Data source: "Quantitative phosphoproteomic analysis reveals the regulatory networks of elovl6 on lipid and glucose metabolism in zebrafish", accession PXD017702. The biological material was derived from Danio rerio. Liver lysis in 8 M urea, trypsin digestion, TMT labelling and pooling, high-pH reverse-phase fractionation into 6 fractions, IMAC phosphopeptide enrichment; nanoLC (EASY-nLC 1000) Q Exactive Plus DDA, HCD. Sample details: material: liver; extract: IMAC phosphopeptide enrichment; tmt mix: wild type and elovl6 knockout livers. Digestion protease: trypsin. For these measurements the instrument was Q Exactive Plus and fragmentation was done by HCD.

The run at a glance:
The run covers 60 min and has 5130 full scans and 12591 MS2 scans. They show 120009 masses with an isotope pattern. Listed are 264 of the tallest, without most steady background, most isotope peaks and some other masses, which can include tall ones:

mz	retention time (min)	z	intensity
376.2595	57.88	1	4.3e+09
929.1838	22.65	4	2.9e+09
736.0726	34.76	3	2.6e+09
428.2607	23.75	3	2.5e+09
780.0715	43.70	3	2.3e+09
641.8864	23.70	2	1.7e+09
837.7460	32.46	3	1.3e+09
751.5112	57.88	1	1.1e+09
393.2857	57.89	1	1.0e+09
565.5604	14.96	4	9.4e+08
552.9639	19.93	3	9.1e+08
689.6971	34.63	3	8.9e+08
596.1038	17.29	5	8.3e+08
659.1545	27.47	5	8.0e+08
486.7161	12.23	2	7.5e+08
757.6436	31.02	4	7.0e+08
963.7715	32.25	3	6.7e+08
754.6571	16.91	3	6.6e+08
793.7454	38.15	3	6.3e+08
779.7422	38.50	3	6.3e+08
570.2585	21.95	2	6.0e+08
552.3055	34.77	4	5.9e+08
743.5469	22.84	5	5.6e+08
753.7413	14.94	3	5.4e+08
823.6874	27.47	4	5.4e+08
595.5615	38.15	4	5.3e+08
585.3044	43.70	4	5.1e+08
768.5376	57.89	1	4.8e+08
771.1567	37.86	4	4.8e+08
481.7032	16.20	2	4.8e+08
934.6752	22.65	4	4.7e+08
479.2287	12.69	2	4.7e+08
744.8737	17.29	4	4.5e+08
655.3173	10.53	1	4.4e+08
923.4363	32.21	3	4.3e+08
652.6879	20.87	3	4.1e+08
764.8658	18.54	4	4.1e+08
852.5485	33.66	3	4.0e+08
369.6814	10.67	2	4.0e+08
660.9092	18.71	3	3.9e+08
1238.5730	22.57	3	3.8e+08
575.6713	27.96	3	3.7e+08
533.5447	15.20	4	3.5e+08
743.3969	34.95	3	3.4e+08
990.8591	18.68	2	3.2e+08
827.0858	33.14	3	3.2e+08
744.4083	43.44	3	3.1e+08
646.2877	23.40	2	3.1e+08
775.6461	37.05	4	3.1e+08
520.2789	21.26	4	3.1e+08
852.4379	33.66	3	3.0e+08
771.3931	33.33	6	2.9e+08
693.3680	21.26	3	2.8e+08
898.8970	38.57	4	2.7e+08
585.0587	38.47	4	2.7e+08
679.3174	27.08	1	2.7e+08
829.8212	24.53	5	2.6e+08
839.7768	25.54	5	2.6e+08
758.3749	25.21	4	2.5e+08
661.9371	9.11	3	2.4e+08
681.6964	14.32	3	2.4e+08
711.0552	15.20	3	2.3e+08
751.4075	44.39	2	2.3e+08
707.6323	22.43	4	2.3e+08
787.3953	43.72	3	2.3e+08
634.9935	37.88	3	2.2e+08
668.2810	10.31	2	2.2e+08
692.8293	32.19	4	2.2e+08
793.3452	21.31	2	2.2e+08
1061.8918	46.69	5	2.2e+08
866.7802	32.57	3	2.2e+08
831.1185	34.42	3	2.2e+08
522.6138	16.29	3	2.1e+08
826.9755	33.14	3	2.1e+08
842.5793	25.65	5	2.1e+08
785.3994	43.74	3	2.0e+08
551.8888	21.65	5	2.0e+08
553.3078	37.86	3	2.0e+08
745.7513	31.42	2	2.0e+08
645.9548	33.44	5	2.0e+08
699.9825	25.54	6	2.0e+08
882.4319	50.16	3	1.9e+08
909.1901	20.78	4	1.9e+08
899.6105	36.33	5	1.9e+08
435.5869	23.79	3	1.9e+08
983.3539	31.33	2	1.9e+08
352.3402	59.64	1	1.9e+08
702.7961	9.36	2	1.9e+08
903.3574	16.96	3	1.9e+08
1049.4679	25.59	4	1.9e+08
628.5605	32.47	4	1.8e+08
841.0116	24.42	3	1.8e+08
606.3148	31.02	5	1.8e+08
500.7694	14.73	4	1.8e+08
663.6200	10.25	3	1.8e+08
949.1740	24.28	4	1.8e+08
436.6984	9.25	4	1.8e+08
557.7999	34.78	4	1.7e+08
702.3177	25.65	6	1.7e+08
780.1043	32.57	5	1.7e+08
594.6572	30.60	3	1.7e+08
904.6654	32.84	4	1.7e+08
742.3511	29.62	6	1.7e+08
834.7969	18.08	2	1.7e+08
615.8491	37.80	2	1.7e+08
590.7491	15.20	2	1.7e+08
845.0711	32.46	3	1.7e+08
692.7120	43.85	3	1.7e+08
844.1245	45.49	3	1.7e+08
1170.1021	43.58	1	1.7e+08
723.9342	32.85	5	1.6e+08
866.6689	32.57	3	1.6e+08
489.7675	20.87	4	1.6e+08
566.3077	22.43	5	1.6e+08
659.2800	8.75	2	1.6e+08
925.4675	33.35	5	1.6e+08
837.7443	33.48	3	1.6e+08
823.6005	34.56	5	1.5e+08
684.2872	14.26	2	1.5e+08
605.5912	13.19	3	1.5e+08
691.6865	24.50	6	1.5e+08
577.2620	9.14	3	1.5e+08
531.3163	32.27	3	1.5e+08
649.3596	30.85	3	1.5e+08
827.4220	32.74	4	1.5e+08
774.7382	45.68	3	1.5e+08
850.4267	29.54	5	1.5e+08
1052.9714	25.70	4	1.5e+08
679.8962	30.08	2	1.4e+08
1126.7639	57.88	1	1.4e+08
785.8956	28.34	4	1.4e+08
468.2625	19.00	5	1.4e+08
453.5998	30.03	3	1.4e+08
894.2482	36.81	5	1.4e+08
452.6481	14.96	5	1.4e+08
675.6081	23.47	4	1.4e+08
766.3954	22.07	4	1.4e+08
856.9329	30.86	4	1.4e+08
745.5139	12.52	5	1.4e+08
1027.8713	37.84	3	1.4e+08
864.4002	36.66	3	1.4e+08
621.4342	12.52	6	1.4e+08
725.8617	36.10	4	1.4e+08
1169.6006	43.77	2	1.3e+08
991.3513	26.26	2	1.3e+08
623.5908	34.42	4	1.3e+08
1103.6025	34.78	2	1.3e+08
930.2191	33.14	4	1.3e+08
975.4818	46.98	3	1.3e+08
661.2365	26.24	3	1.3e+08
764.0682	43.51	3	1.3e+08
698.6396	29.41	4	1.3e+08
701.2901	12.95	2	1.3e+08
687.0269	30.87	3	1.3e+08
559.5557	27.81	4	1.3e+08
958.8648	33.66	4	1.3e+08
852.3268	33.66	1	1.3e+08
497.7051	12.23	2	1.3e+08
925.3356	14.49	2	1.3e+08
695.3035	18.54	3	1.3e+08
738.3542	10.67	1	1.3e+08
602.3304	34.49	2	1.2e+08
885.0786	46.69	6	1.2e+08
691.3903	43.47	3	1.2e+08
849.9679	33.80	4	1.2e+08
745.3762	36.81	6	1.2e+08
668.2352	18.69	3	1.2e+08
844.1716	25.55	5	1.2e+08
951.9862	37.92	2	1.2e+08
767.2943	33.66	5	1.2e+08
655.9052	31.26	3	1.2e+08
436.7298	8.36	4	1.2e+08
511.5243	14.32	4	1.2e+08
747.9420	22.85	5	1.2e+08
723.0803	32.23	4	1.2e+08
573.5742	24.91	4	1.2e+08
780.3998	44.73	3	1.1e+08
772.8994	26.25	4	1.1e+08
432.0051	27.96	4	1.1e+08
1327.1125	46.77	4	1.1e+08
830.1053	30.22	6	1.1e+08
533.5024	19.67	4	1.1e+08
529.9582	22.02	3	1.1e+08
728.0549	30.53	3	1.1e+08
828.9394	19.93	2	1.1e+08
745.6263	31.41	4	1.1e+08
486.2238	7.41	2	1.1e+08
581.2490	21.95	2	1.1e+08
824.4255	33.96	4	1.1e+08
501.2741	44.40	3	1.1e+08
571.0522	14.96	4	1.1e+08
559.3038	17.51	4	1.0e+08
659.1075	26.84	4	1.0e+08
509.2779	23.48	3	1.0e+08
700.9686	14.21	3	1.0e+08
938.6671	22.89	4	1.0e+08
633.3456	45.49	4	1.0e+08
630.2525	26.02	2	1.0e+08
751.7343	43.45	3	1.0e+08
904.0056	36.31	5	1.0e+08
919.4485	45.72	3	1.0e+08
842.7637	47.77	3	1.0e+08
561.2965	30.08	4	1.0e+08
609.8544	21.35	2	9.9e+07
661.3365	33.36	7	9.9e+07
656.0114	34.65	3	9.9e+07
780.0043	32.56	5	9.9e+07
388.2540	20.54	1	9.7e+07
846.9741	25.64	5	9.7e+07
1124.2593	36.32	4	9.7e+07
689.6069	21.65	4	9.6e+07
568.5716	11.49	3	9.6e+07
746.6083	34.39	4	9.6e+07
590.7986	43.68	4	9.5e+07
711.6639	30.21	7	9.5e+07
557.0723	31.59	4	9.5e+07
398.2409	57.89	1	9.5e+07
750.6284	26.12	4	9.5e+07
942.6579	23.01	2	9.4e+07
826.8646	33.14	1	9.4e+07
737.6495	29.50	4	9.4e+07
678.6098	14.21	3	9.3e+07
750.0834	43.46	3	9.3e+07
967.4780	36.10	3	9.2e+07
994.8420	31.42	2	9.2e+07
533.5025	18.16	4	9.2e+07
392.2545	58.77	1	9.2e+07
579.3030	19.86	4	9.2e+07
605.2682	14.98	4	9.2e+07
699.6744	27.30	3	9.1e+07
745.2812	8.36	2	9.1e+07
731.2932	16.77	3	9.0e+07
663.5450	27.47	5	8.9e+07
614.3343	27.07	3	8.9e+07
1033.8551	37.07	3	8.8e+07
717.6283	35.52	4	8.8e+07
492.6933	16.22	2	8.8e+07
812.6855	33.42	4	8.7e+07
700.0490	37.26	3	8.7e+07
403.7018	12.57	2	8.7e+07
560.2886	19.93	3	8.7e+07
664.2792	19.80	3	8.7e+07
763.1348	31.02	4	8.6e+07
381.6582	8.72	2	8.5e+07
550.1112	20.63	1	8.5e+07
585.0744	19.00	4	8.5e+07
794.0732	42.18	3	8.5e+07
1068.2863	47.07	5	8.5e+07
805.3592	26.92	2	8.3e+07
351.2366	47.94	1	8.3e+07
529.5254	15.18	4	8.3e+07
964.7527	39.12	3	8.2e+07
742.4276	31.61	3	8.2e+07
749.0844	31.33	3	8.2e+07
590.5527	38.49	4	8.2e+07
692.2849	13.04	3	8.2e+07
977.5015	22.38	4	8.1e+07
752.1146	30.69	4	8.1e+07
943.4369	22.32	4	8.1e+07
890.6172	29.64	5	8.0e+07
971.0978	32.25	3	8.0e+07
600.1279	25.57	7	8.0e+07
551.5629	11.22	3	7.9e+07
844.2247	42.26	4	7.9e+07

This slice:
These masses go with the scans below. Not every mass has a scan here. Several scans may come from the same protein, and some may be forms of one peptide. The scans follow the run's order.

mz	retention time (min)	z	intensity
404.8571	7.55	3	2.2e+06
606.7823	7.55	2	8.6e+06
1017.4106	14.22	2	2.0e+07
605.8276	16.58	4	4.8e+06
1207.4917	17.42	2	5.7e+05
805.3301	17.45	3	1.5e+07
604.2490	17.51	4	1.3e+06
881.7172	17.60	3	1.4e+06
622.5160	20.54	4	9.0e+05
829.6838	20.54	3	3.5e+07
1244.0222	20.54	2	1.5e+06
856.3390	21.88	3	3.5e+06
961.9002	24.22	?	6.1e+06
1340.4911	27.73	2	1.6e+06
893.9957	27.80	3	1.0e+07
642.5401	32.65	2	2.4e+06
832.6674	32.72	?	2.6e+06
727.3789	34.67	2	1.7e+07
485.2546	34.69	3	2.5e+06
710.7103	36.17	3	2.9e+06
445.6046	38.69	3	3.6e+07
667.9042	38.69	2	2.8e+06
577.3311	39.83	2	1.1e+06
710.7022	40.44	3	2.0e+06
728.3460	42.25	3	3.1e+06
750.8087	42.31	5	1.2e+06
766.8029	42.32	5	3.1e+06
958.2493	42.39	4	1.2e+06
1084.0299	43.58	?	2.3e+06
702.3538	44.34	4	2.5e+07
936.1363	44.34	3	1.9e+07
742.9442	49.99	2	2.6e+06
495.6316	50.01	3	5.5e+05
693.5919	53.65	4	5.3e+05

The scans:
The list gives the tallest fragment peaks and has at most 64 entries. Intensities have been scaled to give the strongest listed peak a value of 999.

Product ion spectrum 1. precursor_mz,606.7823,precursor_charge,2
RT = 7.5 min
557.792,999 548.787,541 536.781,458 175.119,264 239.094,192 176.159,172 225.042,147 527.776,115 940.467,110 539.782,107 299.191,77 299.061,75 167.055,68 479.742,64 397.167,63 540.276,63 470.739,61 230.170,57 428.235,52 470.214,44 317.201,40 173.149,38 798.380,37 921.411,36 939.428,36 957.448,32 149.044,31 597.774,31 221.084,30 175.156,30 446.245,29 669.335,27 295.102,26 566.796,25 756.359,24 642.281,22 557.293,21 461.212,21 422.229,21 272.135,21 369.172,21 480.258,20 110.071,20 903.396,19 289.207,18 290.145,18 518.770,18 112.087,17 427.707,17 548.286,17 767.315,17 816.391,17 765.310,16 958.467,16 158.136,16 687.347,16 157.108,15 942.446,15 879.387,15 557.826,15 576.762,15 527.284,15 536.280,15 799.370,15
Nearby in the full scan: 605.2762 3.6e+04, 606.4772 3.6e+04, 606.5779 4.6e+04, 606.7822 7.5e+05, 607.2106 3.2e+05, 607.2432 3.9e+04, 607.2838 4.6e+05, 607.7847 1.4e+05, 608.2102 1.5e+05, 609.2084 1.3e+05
Putative IDs: {"[+229.1629]-S[+79.9663]PASDRDR": 0.98}
From: Terminal uridylyltransferase 7 (tut7, A0AC58JMP8)
Explained peaks:
ion	m/z
precursor-H3PO4++	557.792
y1	175.119
b7-H3PO4	940.467
b1	397.167
b7-H3PO4++	470.739
intact tag	230.170
y3-H2O	428.235
y7-H2O	798.380
precursor-H2O++	597.774
y3	446.245
b5-H3PO4	669.335
int. PASDRD	642.281
y2-H2O	272.135
a1	369.172
y2	290.145
immonium R-NH3	112.087
b5	767.315
y7	816.391
y1-H2O	157.108
y7-NH3	799.370

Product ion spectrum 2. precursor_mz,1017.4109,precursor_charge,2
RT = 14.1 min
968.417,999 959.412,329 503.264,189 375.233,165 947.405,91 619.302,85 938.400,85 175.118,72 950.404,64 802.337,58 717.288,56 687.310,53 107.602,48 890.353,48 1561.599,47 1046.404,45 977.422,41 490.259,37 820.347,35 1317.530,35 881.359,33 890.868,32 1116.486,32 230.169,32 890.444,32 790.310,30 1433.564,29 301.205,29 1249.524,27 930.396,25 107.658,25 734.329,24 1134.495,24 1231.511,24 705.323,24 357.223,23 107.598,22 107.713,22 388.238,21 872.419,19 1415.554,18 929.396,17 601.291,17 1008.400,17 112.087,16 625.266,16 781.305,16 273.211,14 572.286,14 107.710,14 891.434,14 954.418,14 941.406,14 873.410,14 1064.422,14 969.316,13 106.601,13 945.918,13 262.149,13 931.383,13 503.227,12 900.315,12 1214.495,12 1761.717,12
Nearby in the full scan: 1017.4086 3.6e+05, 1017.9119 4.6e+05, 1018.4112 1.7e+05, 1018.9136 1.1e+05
Putative IDs: no confident match

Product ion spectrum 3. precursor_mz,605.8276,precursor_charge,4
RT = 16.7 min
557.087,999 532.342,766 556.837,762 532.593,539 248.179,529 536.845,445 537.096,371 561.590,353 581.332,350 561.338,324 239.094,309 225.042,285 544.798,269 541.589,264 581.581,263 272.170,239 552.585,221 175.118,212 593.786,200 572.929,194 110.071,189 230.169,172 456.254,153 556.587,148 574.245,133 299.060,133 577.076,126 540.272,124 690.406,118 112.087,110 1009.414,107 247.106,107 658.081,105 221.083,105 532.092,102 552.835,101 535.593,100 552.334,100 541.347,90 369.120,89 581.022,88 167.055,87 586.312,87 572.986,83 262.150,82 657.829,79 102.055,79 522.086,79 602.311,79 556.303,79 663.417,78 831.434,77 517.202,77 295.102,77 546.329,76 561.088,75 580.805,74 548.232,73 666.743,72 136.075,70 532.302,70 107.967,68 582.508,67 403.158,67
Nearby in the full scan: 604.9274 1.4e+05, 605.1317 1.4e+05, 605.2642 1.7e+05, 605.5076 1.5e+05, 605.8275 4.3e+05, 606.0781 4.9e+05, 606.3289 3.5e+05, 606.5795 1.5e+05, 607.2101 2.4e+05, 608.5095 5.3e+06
Putative IDs: not identified

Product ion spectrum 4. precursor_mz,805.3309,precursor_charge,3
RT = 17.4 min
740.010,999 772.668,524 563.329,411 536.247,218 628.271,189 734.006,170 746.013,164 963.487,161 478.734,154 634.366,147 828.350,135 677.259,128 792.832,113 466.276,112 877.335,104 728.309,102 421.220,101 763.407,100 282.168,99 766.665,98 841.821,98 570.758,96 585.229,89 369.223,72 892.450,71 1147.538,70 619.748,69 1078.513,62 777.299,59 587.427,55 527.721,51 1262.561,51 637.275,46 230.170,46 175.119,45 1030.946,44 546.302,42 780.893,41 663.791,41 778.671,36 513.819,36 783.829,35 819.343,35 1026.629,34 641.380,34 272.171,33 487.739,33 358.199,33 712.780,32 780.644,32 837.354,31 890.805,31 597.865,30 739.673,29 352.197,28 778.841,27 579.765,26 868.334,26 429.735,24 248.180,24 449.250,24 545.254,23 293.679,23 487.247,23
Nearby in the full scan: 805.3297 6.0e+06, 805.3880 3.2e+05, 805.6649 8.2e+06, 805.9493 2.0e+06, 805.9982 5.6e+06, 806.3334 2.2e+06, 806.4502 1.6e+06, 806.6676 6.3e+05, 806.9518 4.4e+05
Putative IDs: {"[+229.1629]-AEREGS[+79.9663]DDS[+79.9663]DAEEAPPPPR": 0.99}
From: Tuftelin-interacting protein 11 (tfip11, Q6DI35)
Explained peaks:
ion	m/z
precursor-H3PO4+++	772.668
y5	563.329
b8-H3PO4++	536.247
y9	963.487
b7-H3PO4++	478.734
y6	634.366
b10-H3PO4++	677.259
y4	466.276
b14-H3PO4++	877.335
b6-H3PO4++	421.220
y7	763.407
y5++	282.168
b13-H3PO4++	841.821
y3	369.223
y8	892.450
y11-H3PO4	1147.538
b9-H3PO4++	619.748
y10	1078.513
b12-H3PO4++	777.299
b7++	527.721
y12-H3PO4	1262.561
intact tag	230.170
y1	175.119
y5-NH3	546.302
y2	272.171
b4++	358.199
b11-H3PO4++	712.780
b13++	890.805
y3-NH3	352.197
y4-NH3	449.250
b3++	293.679

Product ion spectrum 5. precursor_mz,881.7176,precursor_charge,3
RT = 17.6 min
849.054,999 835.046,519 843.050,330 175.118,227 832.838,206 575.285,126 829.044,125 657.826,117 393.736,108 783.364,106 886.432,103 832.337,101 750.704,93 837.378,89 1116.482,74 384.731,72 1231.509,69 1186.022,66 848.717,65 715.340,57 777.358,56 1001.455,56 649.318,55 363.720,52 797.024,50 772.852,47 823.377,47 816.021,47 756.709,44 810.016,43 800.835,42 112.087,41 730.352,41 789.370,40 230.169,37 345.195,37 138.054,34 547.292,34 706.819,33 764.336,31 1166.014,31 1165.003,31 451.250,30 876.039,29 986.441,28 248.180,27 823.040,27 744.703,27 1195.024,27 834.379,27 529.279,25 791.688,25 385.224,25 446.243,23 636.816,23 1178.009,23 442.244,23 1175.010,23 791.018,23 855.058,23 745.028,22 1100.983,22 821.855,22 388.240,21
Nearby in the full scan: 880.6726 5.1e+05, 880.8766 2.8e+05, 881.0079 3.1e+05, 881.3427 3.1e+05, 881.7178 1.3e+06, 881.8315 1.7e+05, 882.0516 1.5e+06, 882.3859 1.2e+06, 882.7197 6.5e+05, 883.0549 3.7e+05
Putative IDs: {"[+229.1629]-DTEPVDDDDQS[+79.9663]SEDLREGRR": 0.55, "[+229.1629]-DTEPVDDDDQSS[+79.9663]EDLREGRR": 0.45}
From: Menin (men1, Q9IAA9)
Explained peaks for the first candidate:
ion	m/z
precursor-H3PO4+++	849.054
y1	175.118
b3	575.285
y11-H3PO4++	657.826
y6++	393.736
b6	886.432
b8	1116.482
y6-H2O++	384.731
b9	1231.509
b19-H3PO4++	1186.022
y12-H3PO4++	715.340
b7	1001.455
y13-H3PO4++	772.852
immonium R-NH3	112.087
intact tag	230.169
b1	345.195
a3	547.292
y11++	706.819
y12++	764.336
y7++	451.250
precursor-NH3+++	876.039
y6-NH3++	385.224
b2	446.243
y7-H2O++	442.244
y19-H3PO4++	1100.983
y3	388.240

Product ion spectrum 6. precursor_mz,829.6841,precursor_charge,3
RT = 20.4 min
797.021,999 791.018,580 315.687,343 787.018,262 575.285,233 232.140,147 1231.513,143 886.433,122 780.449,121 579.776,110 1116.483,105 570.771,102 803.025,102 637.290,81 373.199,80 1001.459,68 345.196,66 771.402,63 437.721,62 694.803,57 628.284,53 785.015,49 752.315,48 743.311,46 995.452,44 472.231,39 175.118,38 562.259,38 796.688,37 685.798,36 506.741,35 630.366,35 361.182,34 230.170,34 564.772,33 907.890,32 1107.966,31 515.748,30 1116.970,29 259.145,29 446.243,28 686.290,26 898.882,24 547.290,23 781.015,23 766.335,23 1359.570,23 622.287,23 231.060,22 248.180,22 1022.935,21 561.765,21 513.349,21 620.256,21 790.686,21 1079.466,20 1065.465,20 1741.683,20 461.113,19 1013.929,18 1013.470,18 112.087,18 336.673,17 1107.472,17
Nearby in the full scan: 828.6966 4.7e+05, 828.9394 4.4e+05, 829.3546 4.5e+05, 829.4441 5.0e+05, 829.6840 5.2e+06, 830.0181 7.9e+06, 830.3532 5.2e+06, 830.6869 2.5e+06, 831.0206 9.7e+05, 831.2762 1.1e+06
Putative IDs: {"[+229.1629]-DTEPVDDDDQSS[+79.9663]EDLREGR": 0.90, "[+229.1629]-DTEPVDDDDQS[+79.9663]SEDLREGR": 0.10}
From: Menin (men1, Q9IAA9)
Explained peaks for the first candidate:
ion	m/z
precursor-H3PO4+++	797.021
y5++	315.687
b3	575.285
y2	232.140
b9	1231.513
b6	886.433
y10-H3PO4++	579.776
b8	1116.483
y11-H3PO4++	637.290
y6++	373.199
b7	1001.459
b1	345.196
b5	771.402
y7++	437.721
y12-H3PO4++	694.803
y13-H3PO4++	752.315
y8-H3PO4++	472.231
y1	175.118
y5	630.366
y3	361.182
intact tag	230.170
y16-H3PO4++	907.890
b18-H3PO4++	1107.966
y9-H3PO4++	515.748
y4++	259.145
b2	446.243
a3	547.290
b10	1359.570
int. DD	231.060
y18-H3PO4++	1022.935
y10-NH3++	620.256
b17-H3PO4++	1079.466
int. DDDD	461.113
immonium R-NH3	112.087

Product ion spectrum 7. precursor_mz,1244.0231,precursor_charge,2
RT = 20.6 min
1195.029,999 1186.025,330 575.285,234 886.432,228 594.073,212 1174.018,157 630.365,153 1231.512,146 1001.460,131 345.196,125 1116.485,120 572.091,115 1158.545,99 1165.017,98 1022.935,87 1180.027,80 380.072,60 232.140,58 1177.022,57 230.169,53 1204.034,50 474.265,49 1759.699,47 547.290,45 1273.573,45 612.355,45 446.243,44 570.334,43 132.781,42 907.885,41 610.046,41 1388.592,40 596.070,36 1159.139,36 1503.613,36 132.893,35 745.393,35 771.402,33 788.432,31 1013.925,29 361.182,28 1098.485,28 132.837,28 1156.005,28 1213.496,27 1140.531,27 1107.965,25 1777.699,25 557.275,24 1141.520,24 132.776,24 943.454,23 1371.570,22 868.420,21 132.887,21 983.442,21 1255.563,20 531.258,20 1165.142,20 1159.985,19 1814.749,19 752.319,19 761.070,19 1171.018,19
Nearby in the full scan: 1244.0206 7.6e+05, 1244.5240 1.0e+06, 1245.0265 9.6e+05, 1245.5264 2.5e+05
The same neutral mass as scan 6, in a different charge state and at about the same time. Shared peaks include scan 6's b5, b6, b7, b8, b9, y2, y3 and y5.
Putative IDs: {"[+229.1629]-DTEPVDDDDQSS[+79.9663]EDLREGR": 0.65, "[+229.1629]-DTEPVDDDDQS[+79.9663]SEDLREGR": 0.35}
From: Menin (men1, Q9IAA9)
Explained peaks for the first candidate:
ion	m/z
precursor-H3PO4++	1195.029
b3	575.285
b6	886.432
y5	630.365
b9	1231.512
b7	1001.460
b1	345.196
b8	1116.485
y10-H3PO4	1158.545
y18-H3PO4++	1022.935
y2	232.140
intact tag	230.169
b14-H3PO4	1759.699
a3	547.290
y11-H3PO4	1273.573
y5-H2O	612.355
b2	446.243
y16-H3PO4++	907.885
y12-H3PO4	1388.592
y13-H3PO4	1503.613
y6	745.393
b5	771.402
y3	361.182
b8-H2O	1098.485
b9-H2O	1213.496
b18-H3PO4++	1107.965
b3-H2O	557.275
y8-H3PO4	943.454
b6-H2O	868.420
b7-H2O	983.442
y13-H3PO4++	752.319

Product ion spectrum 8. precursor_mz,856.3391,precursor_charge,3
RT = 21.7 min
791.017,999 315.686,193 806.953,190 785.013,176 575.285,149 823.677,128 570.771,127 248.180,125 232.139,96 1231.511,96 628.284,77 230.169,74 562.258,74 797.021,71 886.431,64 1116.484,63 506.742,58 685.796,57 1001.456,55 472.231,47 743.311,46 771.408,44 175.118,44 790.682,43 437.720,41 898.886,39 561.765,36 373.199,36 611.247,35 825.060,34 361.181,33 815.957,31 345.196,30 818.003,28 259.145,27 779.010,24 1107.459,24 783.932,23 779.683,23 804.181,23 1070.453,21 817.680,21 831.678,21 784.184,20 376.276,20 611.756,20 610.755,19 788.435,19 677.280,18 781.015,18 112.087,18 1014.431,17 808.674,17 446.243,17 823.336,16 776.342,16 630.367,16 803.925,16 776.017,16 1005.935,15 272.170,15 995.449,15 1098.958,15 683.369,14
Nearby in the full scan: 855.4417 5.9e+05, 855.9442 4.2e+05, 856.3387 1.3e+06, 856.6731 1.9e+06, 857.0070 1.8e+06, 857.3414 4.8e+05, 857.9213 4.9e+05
Compared with scan 6, the neutral mass is about 79.97 Da heavier. The peaks in common include scan 6's y1, y2, y3, y4++, y5, y5++, y6++ and y7++.
Putative IDs: {"[+229.1629]-DTEPVDDDDQS[+79.9663]S[+79.9663]EDLREGR": 0.99}
From: Menin (men1, Q9IAA9)
Explained peaks:
ion	m/z
y5++	315.686
b3	575.285
precursor-H3PO4+++	823.677
y2	232.139
b9	1231.511
intact tag	230.169
b6	886.431
b8	1116.484
b7	1001.456
y8-H3PO4++	472.231
b5	771.408
y1	175.118
y7++	437.720
y6++	373.199
y3	361.181
b1	345.196
y4++	259.145
immonium R-NH3	112.087
b2	446.243
y5	630.367

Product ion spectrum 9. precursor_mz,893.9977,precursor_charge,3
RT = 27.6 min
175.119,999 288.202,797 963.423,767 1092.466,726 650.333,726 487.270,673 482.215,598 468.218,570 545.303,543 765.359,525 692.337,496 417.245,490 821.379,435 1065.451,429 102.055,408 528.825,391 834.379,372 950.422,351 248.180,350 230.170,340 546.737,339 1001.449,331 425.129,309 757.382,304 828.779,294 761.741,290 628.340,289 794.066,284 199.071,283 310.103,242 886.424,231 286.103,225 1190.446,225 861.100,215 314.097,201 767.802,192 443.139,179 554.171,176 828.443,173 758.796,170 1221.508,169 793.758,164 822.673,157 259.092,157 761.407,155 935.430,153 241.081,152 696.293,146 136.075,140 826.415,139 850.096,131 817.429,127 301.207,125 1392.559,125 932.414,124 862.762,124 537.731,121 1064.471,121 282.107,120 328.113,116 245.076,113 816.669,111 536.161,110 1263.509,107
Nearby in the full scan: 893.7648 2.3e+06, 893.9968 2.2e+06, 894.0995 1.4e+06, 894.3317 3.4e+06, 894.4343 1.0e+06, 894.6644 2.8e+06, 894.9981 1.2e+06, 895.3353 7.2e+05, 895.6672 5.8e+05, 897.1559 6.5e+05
Putative IDs: {"[+229.1629]-AGEYDS[+79.9663]EEES[+79.9663]EDEEM[+15.9949]QEIR": 0.99}
From: Nucleolar GTP-binding protein 1 (gtpbp4, Q7ZVR0)
Explained peaks:
ion	m/z
y1	175.119
y2	288.202
b7-H3PO4	963.423
b8-H3PO4	1092.466
b4	650.333
b3	487.270
y4	545.303
b5	765.359
y5	692.337
y3	417.245
y6	821.379
y8	1065.451
immonium E	102.055
b6-H3PO4	834.379
y7	950.422
intact tag	230.170
y8-CH4SO	1001.449
y6-CH4SO	757.382
y5-CH4SO	628.340
y7-CH4SO	886.424
b8	1190.446
b9-H3PO4	1221.508
int. EE	259.092
int. EE-H2O	241.081
immonium Y	136.075
b1	301.207
y11-H3PO4	1392.559
y7-H2O	932.414
int. ED	245.076
y10-H3PO4	1263.509

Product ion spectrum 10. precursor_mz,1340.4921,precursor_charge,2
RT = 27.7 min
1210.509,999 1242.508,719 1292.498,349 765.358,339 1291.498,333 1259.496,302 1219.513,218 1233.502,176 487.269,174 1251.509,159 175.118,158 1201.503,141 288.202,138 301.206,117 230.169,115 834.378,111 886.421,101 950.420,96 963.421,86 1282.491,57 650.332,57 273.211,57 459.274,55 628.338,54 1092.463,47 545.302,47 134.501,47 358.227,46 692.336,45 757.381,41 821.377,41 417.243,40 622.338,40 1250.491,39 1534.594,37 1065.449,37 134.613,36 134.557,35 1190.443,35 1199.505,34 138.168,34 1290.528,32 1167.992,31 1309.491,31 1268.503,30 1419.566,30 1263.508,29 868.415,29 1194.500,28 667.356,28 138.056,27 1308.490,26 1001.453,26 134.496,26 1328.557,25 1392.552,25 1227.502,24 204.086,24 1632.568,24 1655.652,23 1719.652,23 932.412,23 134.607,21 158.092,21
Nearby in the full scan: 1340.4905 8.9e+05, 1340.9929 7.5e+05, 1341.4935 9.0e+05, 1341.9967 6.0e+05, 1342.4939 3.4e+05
Same neutral mass as scan 9, at another charge and at about the same time. Recurring here: scan 9's y1, y2, y3, y4, y5, y6, y7 and y8.
Putative IDs: {"[+229.1629]-AGEYDS[+79.9663]EEES[+79.9663]EDEEM[+15.9949]QEIR": 0.99}
From: Nucleolar GTP-binding protein 1 (gtpbp4, Q7ZVR0)
Explained peaks:
ion	m/z
b5	765.358
precursor-H3PO4++	1291.498
b3	487.269
y1	175.118
y2	288.202
b1	301.206
intact tag	230.169
b6-H3PO4	834.378
y7-CH4SO	886.421
y7	950.420
b7-H3PO4	963.421
b4	650.332
a1	273.211
a3	459.274
y5-CH4SO	628.338
b8-H3PO4	1092.463
y4	545.302
b2	358.227
y5	692.336
y6-CH4SO	757.381
y6	821.377
y3	417.243
a4	622.338
y8	1065.449
b8	1190.443
y10-H3PO4	1263.508
precursor-CH4SO++	1308.490
y8-CH4SO	1001.453
y11-H3PO4	1392.552
b12-H3PO4	1632.568
y7-H2O	932.412
y1-NH3	158.092

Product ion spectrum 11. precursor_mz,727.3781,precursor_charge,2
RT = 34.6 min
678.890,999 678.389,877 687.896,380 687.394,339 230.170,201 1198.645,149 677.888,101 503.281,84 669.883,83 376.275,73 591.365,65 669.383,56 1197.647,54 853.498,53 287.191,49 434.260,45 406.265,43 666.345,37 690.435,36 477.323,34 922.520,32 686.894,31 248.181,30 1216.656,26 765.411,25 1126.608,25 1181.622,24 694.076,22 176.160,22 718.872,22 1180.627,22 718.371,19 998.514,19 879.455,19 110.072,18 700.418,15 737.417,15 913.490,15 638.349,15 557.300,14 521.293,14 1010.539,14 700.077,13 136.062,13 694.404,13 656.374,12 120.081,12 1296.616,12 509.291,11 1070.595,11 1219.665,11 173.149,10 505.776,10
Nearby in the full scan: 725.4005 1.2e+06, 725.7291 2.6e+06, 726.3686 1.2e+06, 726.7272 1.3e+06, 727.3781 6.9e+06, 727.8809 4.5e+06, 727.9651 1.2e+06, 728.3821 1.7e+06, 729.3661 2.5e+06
Putative IDs: {"[+229.1629]-GFS[+79.9663]YVNTK[+229.1629]": 0.99}
From: Protein kinase C (prkcba, Q7T2C5)
Explained peaks:
ion	m/z
precursor-H3PO4++ isotope	678.890
precursor-H3PO4++	678.389
intact tag	230.170
b3-H3PO4	503.281
y1	376.275
y3	591.365
y5	853.498
b1	287.191
b2	434.260
a2	406.265
b4-H3PO4	666.345
y4	690.435
y2	477.323
y6-H3PO4	922.520
b5-H3PO4	765.411
precursor-H2O++ isotope	718.872
precursor-H2O++	718.371
b6-H3PO4	879.455
immonium F	120.081

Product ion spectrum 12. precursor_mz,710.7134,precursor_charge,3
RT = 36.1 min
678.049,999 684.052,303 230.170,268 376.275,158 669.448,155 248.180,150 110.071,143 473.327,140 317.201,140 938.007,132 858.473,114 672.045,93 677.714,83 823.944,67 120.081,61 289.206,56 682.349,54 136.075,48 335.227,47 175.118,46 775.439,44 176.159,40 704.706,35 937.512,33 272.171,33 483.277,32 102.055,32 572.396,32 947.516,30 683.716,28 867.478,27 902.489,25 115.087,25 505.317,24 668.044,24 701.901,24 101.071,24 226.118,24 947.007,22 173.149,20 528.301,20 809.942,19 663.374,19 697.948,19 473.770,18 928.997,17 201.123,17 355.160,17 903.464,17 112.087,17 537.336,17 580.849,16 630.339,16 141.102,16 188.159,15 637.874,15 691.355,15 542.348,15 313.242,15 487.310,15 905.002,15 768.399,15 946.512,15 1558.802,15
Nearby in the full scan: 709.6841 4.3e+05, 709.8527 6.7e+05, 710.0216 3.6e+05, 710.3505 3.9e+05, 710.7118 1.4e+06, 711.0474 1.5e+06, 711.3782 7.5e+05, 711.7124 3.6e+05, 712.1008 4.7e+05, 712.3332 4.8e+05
Putative IDs: {"[+229.1629]-SPS[+79.9663]FQNSTFRPPVK[+229.1629]": 0.98}
From: Myc target 1b (myct1b, E7FG94)
Explained peaks:
ion	m/z
precursor-H3PO4+++	678.049
intact tag	230.170
y1	376.275
y4	669.448
b1	317.201
y13-H3PO4++	858.473
immonium F	120.081
a1	289.206
b10-H3PO4++	682.349
y4++	335.227
y11++	775.439
precursor-H2O+++	704.706
b3-H3PO4	483.277
y3	572.396
y10++	701.901
immonium Q	101.071
y12-H3PO4++	809.942
immonium R-NH3	112.087
y7++	537.336
y8++	580.849
b4-H3PO4	630.339
y9++	637.874

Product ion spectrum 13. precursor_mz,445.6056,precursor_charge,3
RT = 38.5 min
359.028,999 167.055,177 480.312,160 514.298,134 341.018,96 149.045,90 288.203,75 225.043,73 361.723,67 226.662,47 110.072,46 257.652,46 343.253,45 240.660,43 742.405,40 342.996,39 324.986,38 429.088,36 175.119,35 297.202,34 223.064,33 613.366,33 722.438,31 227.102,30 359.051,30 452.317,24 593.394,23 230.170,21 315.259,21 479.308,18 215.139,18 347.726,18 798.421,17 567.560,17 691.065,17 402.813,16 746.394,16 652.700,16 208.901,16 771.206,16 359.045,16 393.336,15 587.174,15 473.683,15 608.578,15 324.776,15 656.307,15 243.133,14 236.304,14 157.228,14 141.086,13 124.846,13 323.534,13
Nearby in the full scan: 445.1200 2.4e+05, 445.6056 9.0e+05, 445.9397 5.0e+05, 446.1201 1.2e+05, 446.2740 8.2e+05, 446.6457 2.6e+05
Putative IDs: {"[+229.1629]-LHLEVPELR": 0.99}
From: Caveolae-associated protein 1b (cavin1b, A6NA21)
Explained peaks:
ion	m/z
b2	480.312
y4	514.298
y2	288.203
b4++	361.723
immonium H	110.072
y4++	257.652
b1	343.253
b2++	240.660
y6	742.405
y1	175.119
b3++	297.202
y5	613.366
b4	722.438
a2	452.317
b3	593.394
intact tag	230.170
a1	315.259

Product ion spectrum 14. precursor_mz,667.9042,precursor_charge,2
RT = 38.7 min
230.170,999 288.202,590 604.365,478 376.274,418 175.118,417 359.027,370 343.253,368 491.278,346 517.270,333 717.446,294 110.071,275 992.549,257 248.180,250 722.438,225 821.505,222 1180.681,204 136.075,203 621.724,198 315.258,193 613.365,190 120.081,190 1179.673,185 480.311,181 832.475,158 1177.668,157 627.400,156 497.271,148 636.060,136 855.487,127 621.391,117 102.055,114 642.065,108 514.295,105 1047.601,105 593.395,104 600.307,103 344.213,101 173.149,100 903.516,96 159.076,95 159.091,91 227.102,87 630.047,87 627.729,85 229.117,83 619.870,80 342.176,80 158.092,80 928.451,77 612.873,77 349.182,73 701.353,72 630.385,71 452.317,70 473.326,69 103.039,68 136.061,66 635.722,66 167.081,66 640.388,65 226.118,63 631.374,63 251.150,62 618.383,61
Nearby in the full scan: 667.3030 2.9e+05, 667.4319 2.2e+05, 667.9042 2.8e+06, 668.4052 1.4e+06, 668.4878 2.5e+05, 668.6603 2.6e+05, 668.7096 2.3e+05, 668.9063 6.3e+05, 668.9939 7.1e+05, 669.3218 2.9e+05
Same neutral mass as scan 13, at another charge and at about the same time. Recurring here: scan 13's b1, b2, b3, b4, y1, y2, y4 and y5.
Putative IDs: {"[+229.1629]-LHLEVPELR": 0.99}
From: Caveolae-associated protein 1b (cavin1b, A6NA21)
Explained peaks:
ion	m/z
intact tag	230.170
y2	288.202
y1	175.118
b1	343.253
immonium H	110.071
y8	992.549
b4	722.438
b5	821.505
a1	315.258
y5	613.365
b2	480.311
y4-NH3	497.271
y7	855.487
immonium E	102.055
y4	514.295
b7	1047.601
b3	593.395
y1-NH3	158.092
a2	452.317

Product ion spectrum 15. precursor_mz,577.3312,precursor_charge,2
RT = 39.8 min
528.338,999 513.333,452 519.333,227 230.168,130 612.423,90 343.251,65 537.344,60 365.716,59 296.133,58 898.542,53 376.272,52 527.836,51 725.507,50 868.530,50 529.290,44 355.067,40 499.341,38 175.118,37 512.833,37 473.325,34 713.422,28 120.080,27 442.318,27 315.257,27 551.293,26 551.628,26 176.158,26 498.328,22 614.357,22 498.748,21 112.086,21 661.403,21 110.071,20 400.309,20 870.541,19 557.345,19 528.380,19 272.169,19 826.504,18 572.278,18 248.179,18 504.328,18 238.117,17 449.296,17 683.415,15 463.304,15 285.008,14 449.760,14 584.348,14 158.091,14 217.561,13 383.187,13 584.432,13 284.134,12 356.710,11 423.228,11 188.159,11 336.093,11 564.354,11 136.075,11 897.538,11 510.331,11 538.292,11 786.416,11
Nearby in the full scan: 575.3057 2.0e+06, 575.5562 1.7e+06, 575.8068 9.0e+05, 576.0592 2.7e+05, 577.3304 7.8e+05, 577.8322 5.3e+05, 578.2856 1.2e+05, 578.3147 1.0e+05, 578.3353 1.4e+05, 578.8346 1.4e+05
Putative IDs: {"[+229.1629]-LVGIISS[+79.9663]R": 0.35, "[+229.1629]-LVGIIS[+79.9663]SR": 0.30, "[+229.1629]-LVGILS[+79.9663]SR": 0.30}
From: Inosine-5'-monophosphate dehydrogenase 2 (impdh2, B0UXP9)
Explained peaks for the first candidate:
ion	m/z
precursor-H3PO4++	528.338
intact tag	230.168
b4	612.423
b1	343.251
b5	725.507
b3	499.341
y1	175.118
y7-H3PO4	713.422
b2	442.318
a1	315.257
y6-H3PO4	614.357
immonium R-NH3	112.086
y1-NH3	158.091
a4	584.432

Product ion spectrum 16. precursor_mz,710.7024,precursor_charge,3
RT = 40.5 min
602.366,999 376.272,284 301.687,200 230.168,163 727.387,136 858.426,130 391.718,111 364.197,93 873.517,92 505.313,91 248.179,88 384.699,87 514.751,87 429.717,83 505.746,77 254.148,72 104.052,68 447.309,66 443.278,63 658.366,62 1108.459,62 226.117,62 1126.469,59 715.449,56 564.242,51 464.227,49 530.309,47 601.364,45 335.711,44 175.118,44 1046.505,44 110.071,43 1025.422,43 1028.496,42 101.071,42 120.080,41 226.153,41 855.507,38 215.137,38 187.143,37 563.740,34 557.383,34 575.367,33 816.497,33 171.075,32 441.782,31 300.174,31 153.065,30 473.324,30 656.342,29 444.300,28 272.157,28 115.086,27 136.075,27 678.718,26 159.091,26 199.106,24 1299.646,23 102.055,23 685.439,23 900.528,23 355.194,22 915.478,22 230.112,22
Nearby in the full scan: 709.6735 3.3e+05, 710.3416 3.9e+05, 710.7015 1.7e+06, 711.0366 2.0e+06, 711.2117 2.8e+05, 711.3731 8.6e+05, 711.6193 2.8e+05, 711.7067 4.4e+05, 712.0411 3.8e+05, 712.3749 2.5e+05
Putative IDs: {"[+229.1629]-NVSQS[+79.9663]MSTLGTLPEK[+229.1629]": 0.99}
From: Uncharacterized protein rab11fip1a isoform X1 (rab11fip1a, A0AC58GBF0)
Explained peaks:
ion	m/z
y3	602.366
y1	376.272
y3++	301.687
intact tag	230.168
b5-H3PO4	727.387
b6-H3PO4	858.426
y6	873.517
y2	505.313
int. TLG-H2O	254.148
immonium M	104.052
b2	443.278
b4	658.366
b8-H2O	1126.469
y4	715.449
b3	530.309
b8-H3PO4	1046.505
b7-H2O	1025.422
immonium Q	101.071
y6-H2O	855.507
int. TL	215.137
int. TL-CO	187.143
y5	816.497
int. TLG	272.157
immonium E	102.055

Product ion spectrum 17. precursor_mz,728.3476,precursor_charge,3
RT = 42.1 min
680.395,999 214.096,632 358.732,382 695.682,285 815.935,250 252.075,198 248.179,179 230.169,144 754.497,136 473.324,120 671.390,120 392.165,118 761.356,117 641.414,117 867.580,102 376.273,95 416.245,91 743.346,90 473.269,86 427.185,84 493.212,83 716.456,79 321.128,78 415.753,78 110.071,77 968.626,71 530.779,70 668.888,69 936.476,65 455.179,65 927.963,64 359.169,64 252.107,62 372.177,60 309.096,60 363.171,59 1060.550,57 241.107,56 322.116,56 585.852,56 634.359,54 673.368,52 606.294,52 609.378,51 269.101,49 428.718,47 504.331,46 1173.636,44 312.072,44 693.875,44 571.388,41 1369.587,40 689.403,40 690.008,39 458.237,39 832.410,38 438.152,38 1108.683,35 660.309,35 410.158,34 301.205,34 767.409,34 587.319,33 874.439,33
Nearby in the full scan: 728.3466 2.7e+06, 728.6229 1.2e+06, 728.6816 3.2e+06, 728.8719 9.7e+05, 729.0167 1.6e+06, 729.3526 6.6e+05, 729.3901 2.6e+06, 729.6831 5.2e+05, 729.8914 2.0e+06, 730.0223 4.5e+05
Putative IDs: {"[+42.0106]-T[+79.9663]EEAVC[+57.0215]VVIC[+57.0215]K[+229.1629]S[+79.9663]K[+229.1629]": 0.25, "something unlisted": 0.75}
From: Methionine synthase reductase (mtrr, A0A0R4IZR6), if the peptide is right
Explained peaks:
ion	m/z
precursor-H3PO4+++	695.682
y9++	815.935
intact tag	230.169
y1	376.273
y4++	530.779
y4	1060.550
y5	1173.636
y5++	587.319

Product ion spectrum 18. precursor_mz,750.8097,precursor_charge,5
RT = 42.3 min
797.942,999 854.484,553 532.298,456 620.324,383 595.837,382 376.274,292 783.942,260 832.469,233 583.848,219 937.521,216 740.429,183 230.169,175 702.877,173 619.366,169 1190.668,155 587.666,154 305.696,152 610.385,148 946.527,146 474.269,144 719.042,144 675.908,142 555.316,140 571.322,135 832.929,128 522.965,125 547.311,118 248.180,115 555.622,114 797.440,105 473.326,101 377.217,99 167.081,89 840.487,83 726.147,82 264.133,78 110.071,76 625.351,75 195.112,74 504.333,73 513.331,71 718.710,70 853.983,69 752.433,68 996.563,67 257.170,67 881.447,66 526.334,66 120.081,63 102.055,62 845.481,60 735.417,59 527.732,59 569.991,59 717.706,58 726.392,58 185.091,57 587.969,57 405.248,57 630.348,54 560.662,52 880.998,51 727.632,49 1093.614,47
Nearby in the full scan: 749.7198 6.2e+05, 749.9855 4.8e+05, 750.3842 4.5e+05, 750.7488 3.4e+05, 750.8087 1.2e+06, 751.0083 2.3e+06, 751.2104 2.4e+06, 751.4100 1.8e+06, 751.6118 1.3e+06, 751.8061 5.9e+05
Putative IDs: {"[+229.1629]-VK[+229.1629]EVHDALEDLPSPPPPLS[+79.9663]PPPTTSPHK[+229.1629]": 0.99}
From: Gephyrin (gphna, A0A8M9PE84)
Explained peaks:
ion	m/z
b10++	797.942
b11++	854.484
b10+++	532.298
y15+++	620.324
y9++	595.837
y1	376.274
y13-H3PO4++	783.942
y14-H3PO4++	832.469
b6++	583.848
b13-H2O++	937.521
b9++	740.429
intact tag	230.169
b7++	619.366
y9	1190.668
y3++	305.696
y3	610.385
b13++	946.527
b8++	675.908
y13++	832.929
y8++	547.311
y13+++	555.622
int. PS-H2O	167.081
immonium H	110.071
int. PP	195.112
y2	513.331
y7	996.563
y2++	257.170
b5++	526.334
immonium E	102.055
b11-H2O++	845.481
y12-H3PO4++	735.417
b11+++	569.991
int. PS	185.091
y14+++	587.969
int. PPPL	405.248
y10-H3PO4++	630.348
y15-H3PO4++	880.998
y8	1093.614

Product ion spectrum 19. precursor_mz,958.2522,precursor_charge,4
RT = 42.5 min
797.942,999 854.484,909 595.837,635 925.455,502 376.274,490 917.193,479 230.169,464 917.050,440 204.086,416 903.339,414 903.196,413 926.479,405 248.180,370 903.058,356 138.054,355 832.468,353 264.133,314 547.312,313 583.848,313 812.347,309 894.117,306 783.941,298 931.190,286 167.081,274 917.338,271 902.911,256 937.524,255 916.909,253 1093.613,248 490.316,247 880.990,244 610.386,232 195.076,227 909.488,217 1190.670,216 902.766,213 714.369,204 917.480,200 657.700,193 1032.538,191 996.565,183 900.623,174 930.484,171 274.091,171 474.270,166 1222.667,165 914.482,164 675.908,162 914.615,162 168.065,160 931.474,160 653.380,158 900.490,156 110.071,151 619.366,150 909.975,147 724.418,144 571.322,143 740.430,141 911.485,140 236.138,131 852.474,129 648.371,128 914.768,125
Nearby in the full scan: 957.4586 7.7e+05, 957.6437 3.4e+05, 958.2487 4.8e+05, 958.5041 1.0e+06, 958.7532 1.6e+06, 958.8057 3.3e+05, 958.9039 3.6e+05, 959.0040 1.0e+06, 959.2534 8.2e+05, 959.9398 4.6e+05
Relative to scan 18, this peptide measures about 79.97 Da heavier. The peaks in common include that scan's b11++, y1, y3, y7, y8, y8++, y9 and y9++.
Putative IDs: {"[+229.1629]-VK[+229.1629]EVHDALEDLPS[+79.9663]PPPPLS[+79.9663]PPPTTSPHK[+229.1629]": 0.99}
From: Gephyrin (gphna, A0A8M9PE84)
Explained peaks:
ion	m/z
b10++	797.942
b11++	854.484
y9++	595.837
y1	376.274
intact tag	230.169
y14-H3PO4++	832.468
y8++	547.312
b6++	583.848
y13-H3PO4++	783.941
b13-H3PO4++	937.524
y8	1093.613
y15-H3PO4++	880.990
y3	610.386
y9	1190.670
y7	996.565
b8++	675.908
immonium H	110.071
b7++	619.366
b9++	740.430

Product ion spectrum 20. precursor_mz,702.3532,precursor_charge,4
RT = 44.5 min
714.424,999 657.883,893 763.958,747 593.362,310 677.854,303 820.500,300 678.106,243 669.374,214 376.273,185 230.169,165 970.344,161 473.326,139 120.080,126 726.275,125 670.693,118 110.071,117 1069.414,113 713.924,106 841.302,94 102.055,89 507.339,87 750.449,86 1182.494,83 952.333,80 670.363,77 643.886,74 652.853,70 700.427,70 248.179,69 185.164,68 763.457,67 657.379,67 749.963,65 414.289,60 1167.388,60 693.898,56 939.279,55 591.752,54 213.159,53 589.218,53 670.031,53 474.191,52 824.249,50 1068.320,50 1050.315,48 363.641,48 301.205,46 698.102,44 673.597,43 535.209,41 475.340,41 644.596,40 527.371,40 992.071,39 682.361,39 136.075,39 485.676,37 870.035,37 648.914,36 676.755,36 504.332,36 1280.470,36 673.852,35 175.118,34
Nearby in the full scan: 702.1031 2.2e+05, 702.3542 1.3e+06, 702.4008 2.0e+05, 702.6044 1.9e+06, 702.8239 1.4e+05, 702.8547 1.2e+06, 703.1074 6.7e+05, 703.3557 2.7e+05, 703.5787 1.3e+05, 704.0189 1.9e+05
Putative IDs: {"[+229.1629]-ALLEK[+229.1629]GDELVLVEDHDRDS[+79.9663]D": 0.99}
From: Caveolae-associated protein 1b (cavin1b, A6NA21)
Explained peaks:
ion	m/z
b9++	714.424
b8++	657.883
b10++	763.958
b7++	593.362
precursor-H3PO4++++	677.854
b11++	820.500
precursor-H3PO4++++ isotope	678.106
intact tag	230.169
y8-H3PO4	970.344
y6-H3PO4	726.275
immonium H	110.071
y9-H3PO4	1069.414
y7-H3PO4	841.302
immonium E	102.055
b5++	507.339
y10-H3PO4	1182.494
int. LV-CO	185.164
b2	414.289
y9	1167.388
y7	939.279
y10-H3PO4++	591.752
int. LV	213.159
y5-H3PO4	589.218
y4-H3PO4	474.191
y6	824.249
y8	1068.320
y8-H2O	1050.315
y6-H3PO4++	363.641
b1	301.205
y9-H3PO4++	535.209
b3	527.371
b14++	992.071
y8-H3PO4++	485.676
b12++	870.035
y10	1280.470

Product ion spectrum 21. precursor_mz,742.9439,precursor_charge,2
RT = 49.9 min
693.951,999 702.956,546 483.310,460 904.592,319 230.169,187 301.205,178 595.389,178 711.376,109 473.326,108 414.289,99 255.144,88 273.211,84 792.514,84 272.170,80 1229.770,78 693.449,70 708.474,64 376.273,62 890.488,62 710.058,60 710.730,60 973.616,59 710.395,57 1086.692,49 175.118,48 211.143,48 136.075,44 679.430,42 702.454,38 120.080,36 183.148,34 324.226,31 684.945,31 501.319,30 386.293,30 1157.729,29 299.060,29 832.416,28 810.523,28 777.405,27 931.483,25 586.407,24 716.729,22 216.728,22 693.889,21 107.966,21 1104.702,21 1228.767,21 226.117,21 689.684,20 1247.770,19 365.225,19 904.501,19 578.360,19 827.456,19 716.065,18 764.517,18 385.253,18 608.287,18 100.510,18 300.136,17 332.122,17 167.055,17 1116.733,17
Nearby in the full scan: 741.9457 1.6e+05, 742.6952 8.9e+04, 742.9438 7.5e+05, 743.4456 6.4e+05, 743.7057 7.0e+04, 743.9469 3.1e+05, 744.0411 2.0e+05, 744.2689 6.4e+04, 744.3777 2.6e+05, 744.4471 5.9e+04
Putative IDs: {"[+229.1629]-AIS[+79.9663]PVIPIIPR": 0.99}
From: Histone-lysine N-methyltransferase 2C (kmt2d, A0A8M3B696)
Explained peaks:
ion	m/z
precursor-H3PO4++	693.951
b3-H3PO4	483.310
y8	904.592
intact tag	230.169
b1	301.205
y5	595.389
b2	414.289
y2-NH3	255.144
a1	273.211
b6-H3PO4	792.514
y2	272.170
y6	708.474
b6	890.488
y9-H3PO4	973.616
y10-H3PO4	1086.692
y1	175.118
int. IP	211.143
b5-H3PO4	679.430
int. IP-CO	183.148
int. IPI	324.226
a2	386.293
b5	777.405
y5-NH3	578.360
y3	385.253

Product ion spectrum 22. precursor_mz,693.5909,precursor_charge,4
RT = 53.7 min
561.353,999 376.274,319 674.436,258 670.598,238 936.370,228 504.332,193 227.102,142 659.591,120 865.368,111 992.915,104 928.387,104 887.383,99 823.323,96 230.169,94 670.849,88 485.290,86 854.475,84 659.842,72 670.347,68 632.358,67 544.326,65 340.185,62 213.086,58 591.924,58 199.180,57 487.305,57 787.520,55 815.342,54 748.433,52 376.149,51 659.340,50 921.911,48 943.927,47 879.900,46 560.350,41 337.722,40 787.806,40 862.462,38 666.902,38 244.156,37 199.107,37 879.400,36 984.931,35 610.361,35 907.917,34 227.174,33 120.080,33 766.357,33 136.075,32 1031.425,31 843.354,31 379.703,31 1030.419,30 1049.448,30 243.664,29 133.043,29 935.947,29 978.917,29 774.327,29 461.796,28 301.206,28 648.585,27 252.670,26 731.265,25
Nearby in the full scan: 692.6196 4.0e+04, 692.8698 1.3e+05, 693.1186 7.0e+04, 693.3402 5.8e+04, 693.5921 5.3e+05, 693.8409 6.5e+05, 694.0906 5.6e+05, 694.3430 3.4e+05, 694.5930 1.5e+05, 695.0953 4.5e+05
Putative IDs: not identified

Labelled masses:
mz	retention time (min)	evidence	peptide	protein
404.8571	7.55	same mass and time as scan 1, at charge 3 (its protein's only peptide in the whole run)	[+229.1629]-S[+79.9663]PASDRDR	tut7 (rests on one peptide)
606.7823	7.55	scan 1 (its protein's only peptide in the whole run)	[+229.1629]-S[+79.9663]PASDRDR	tut7 (rests on one peptide)
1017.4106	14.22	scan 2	not assigned	-
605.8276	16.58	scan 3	not assigned	-
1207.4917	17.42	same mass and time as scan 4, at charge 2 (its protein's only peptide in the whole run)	[+229.1629]-AEREGS[+79.9663]DDS[+79.9663]DAEEAPPPPR	tfip11 (rests on one peptide)
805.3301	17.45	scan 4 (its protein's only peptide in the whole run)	[+229.1629]-AEREGS[+79.9663]DDS[+79.9663]DAEEAPPPPR	tfip11 (rests on one peptide)
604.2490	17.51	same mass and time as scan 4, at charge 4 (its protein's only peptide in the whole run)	[+229.1629]-AEREGS[+79.9663]DDS[+79.9663]DAEEAPPPPR	tfip11 (rests on one peptide)
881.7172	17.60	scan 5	[+229.1629]-DTEPVDDDDQS[+79.9663]SEDLREGRR (site uncertain)	men1
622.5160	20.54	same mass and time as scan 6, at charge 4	[+229.1629]-DTEPVDDDDQSS[+79.9663]EDLREGR (site uncertain)	men1
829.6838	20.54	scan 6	[+229.1629]-DTEPVDDDDQSS[+79.9663]EDLREGR (site uncertain)	men1
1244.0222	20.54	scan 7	[+229.1629]-DTEPVDDDDQSS[+79.9663]EDLREGR (site uncertain)	men1
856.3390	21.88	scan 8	[+229.1629]-DTEPVDDDDQS[+79.9663]S[+79.9663]EDLREGR	men1
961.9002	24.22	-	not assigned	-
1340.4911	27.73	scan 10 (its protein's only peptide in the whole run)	[+229.1629]-AGEYDS[+79.9663]EEES[+79.9663]EDEEM[+15.9949]QEIR	gtpbp4 (rests on one peptide)
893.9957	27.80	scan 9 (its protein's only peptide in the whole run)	[+229.1629]-AGEYDS[+79.9663]EEES[+79.9663]EDEEM[+15.9949]QEIR	gtpbp4 (rests on one peptide)
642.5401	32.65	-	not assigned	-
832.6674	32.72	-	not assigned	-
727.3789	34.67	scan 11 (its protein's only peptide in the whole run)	[+229.1629]-GFS[+79.9663]YVNTK[+229.1629]	prkcba (rests on one peptide)
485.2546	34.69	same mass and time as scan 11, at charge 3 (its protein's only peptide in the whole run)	[+229.1629]-GFS[+79.9663]YVNTK[+229.1629]	prkcba (rests on one peptide)
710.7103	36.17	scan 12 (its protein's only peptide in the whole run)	[+229.1629]-SPS[+79.9663]FQNSTFRPPVK[+229.1629]	myct1b (rests on one peptide)
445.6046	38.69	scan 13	[+229.1629]-LHLEVPELR	cavin1b
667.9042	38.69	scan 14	[+229.1629]-LHLEVPELR	cavin1b
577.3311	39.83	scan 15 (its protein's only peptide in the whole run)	[+229.1629]-LVGIISS[+79.9663]R (site uncertain)	impdh2 (rests on one peptide)
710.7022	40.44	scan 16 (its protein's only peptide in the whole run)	[+229.1629]-NVSQS[+79.9663]MSTLGTLPEK[+229.1629]	rab11fip1a (rests on one peptide)
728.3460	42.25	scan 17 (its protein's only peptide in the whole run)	[+42.0106]-T[+79.9663]EEAVC[+57.0215]VVIC[+57.0215]K[+229.1629]S[+79.9663]K[+229.1629] (only a guess)	mtrr, if the peptide is right (rests on one peptide)
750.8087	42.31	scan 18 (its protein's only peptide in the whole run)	[+229.1629]-VK[+229.1629]EVHDALEDLPSPPPPLS[+79.9663]PPPTTSPHK[+229.1629]	gphna (rests on one peptide)
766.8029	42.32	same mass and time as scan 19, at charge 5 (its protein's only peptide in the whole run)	[+229.1629]-VK[+229.1629]EVHDALEDLPS[+79.9663]PPPPLS[+79.9663]PPPTTSPHK[+229.1629]	gphna (rests on one peptide)
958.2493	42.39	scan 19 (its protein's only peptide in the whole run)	[+229.1629]-VK[+229.1629]EVHDALEDLPS[+79.9663]PPPPLS[+79.9663]PPPTTSPHK[+229.1629]	gphna (rests on one peptide)
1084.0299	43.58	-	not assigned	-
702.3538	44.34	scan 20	[+229.1629]-ALLEK[+229.1629]GDELVLVEDHDRDS[+79.9663]D	cavin1b
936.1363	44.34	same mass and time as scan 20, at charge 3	[+229.1629]-ALLEK[+229.1629]GDELVLVEDHDRDS[+79.9663]D	cavin1b
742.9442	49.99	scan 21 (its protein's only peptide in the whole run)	[+229.1629]-AIS[+79.9663]PVIPIIPR	kmt2d (rests on one peptide)
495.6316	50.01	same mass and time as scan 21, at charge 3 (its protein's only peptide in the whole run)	[+229.1629]-AIS[+79.9663]PVIPIIPR	kmt2d (rests on one peptide)
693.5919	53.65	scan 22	not assigned	-

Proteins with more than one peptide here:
- Scans 5, 6, 7 and 8: 2 peptides of Menin (men1, Q9IAA9). These scans cover residues 460-479 of its 617 residues.
- Scans 13, 14 and 20: 2 peptides of Caveolae-associated protein 1b (cavin1b, A6NA21). These scans cover residues 9-17 and 435-454 of its 454 residues.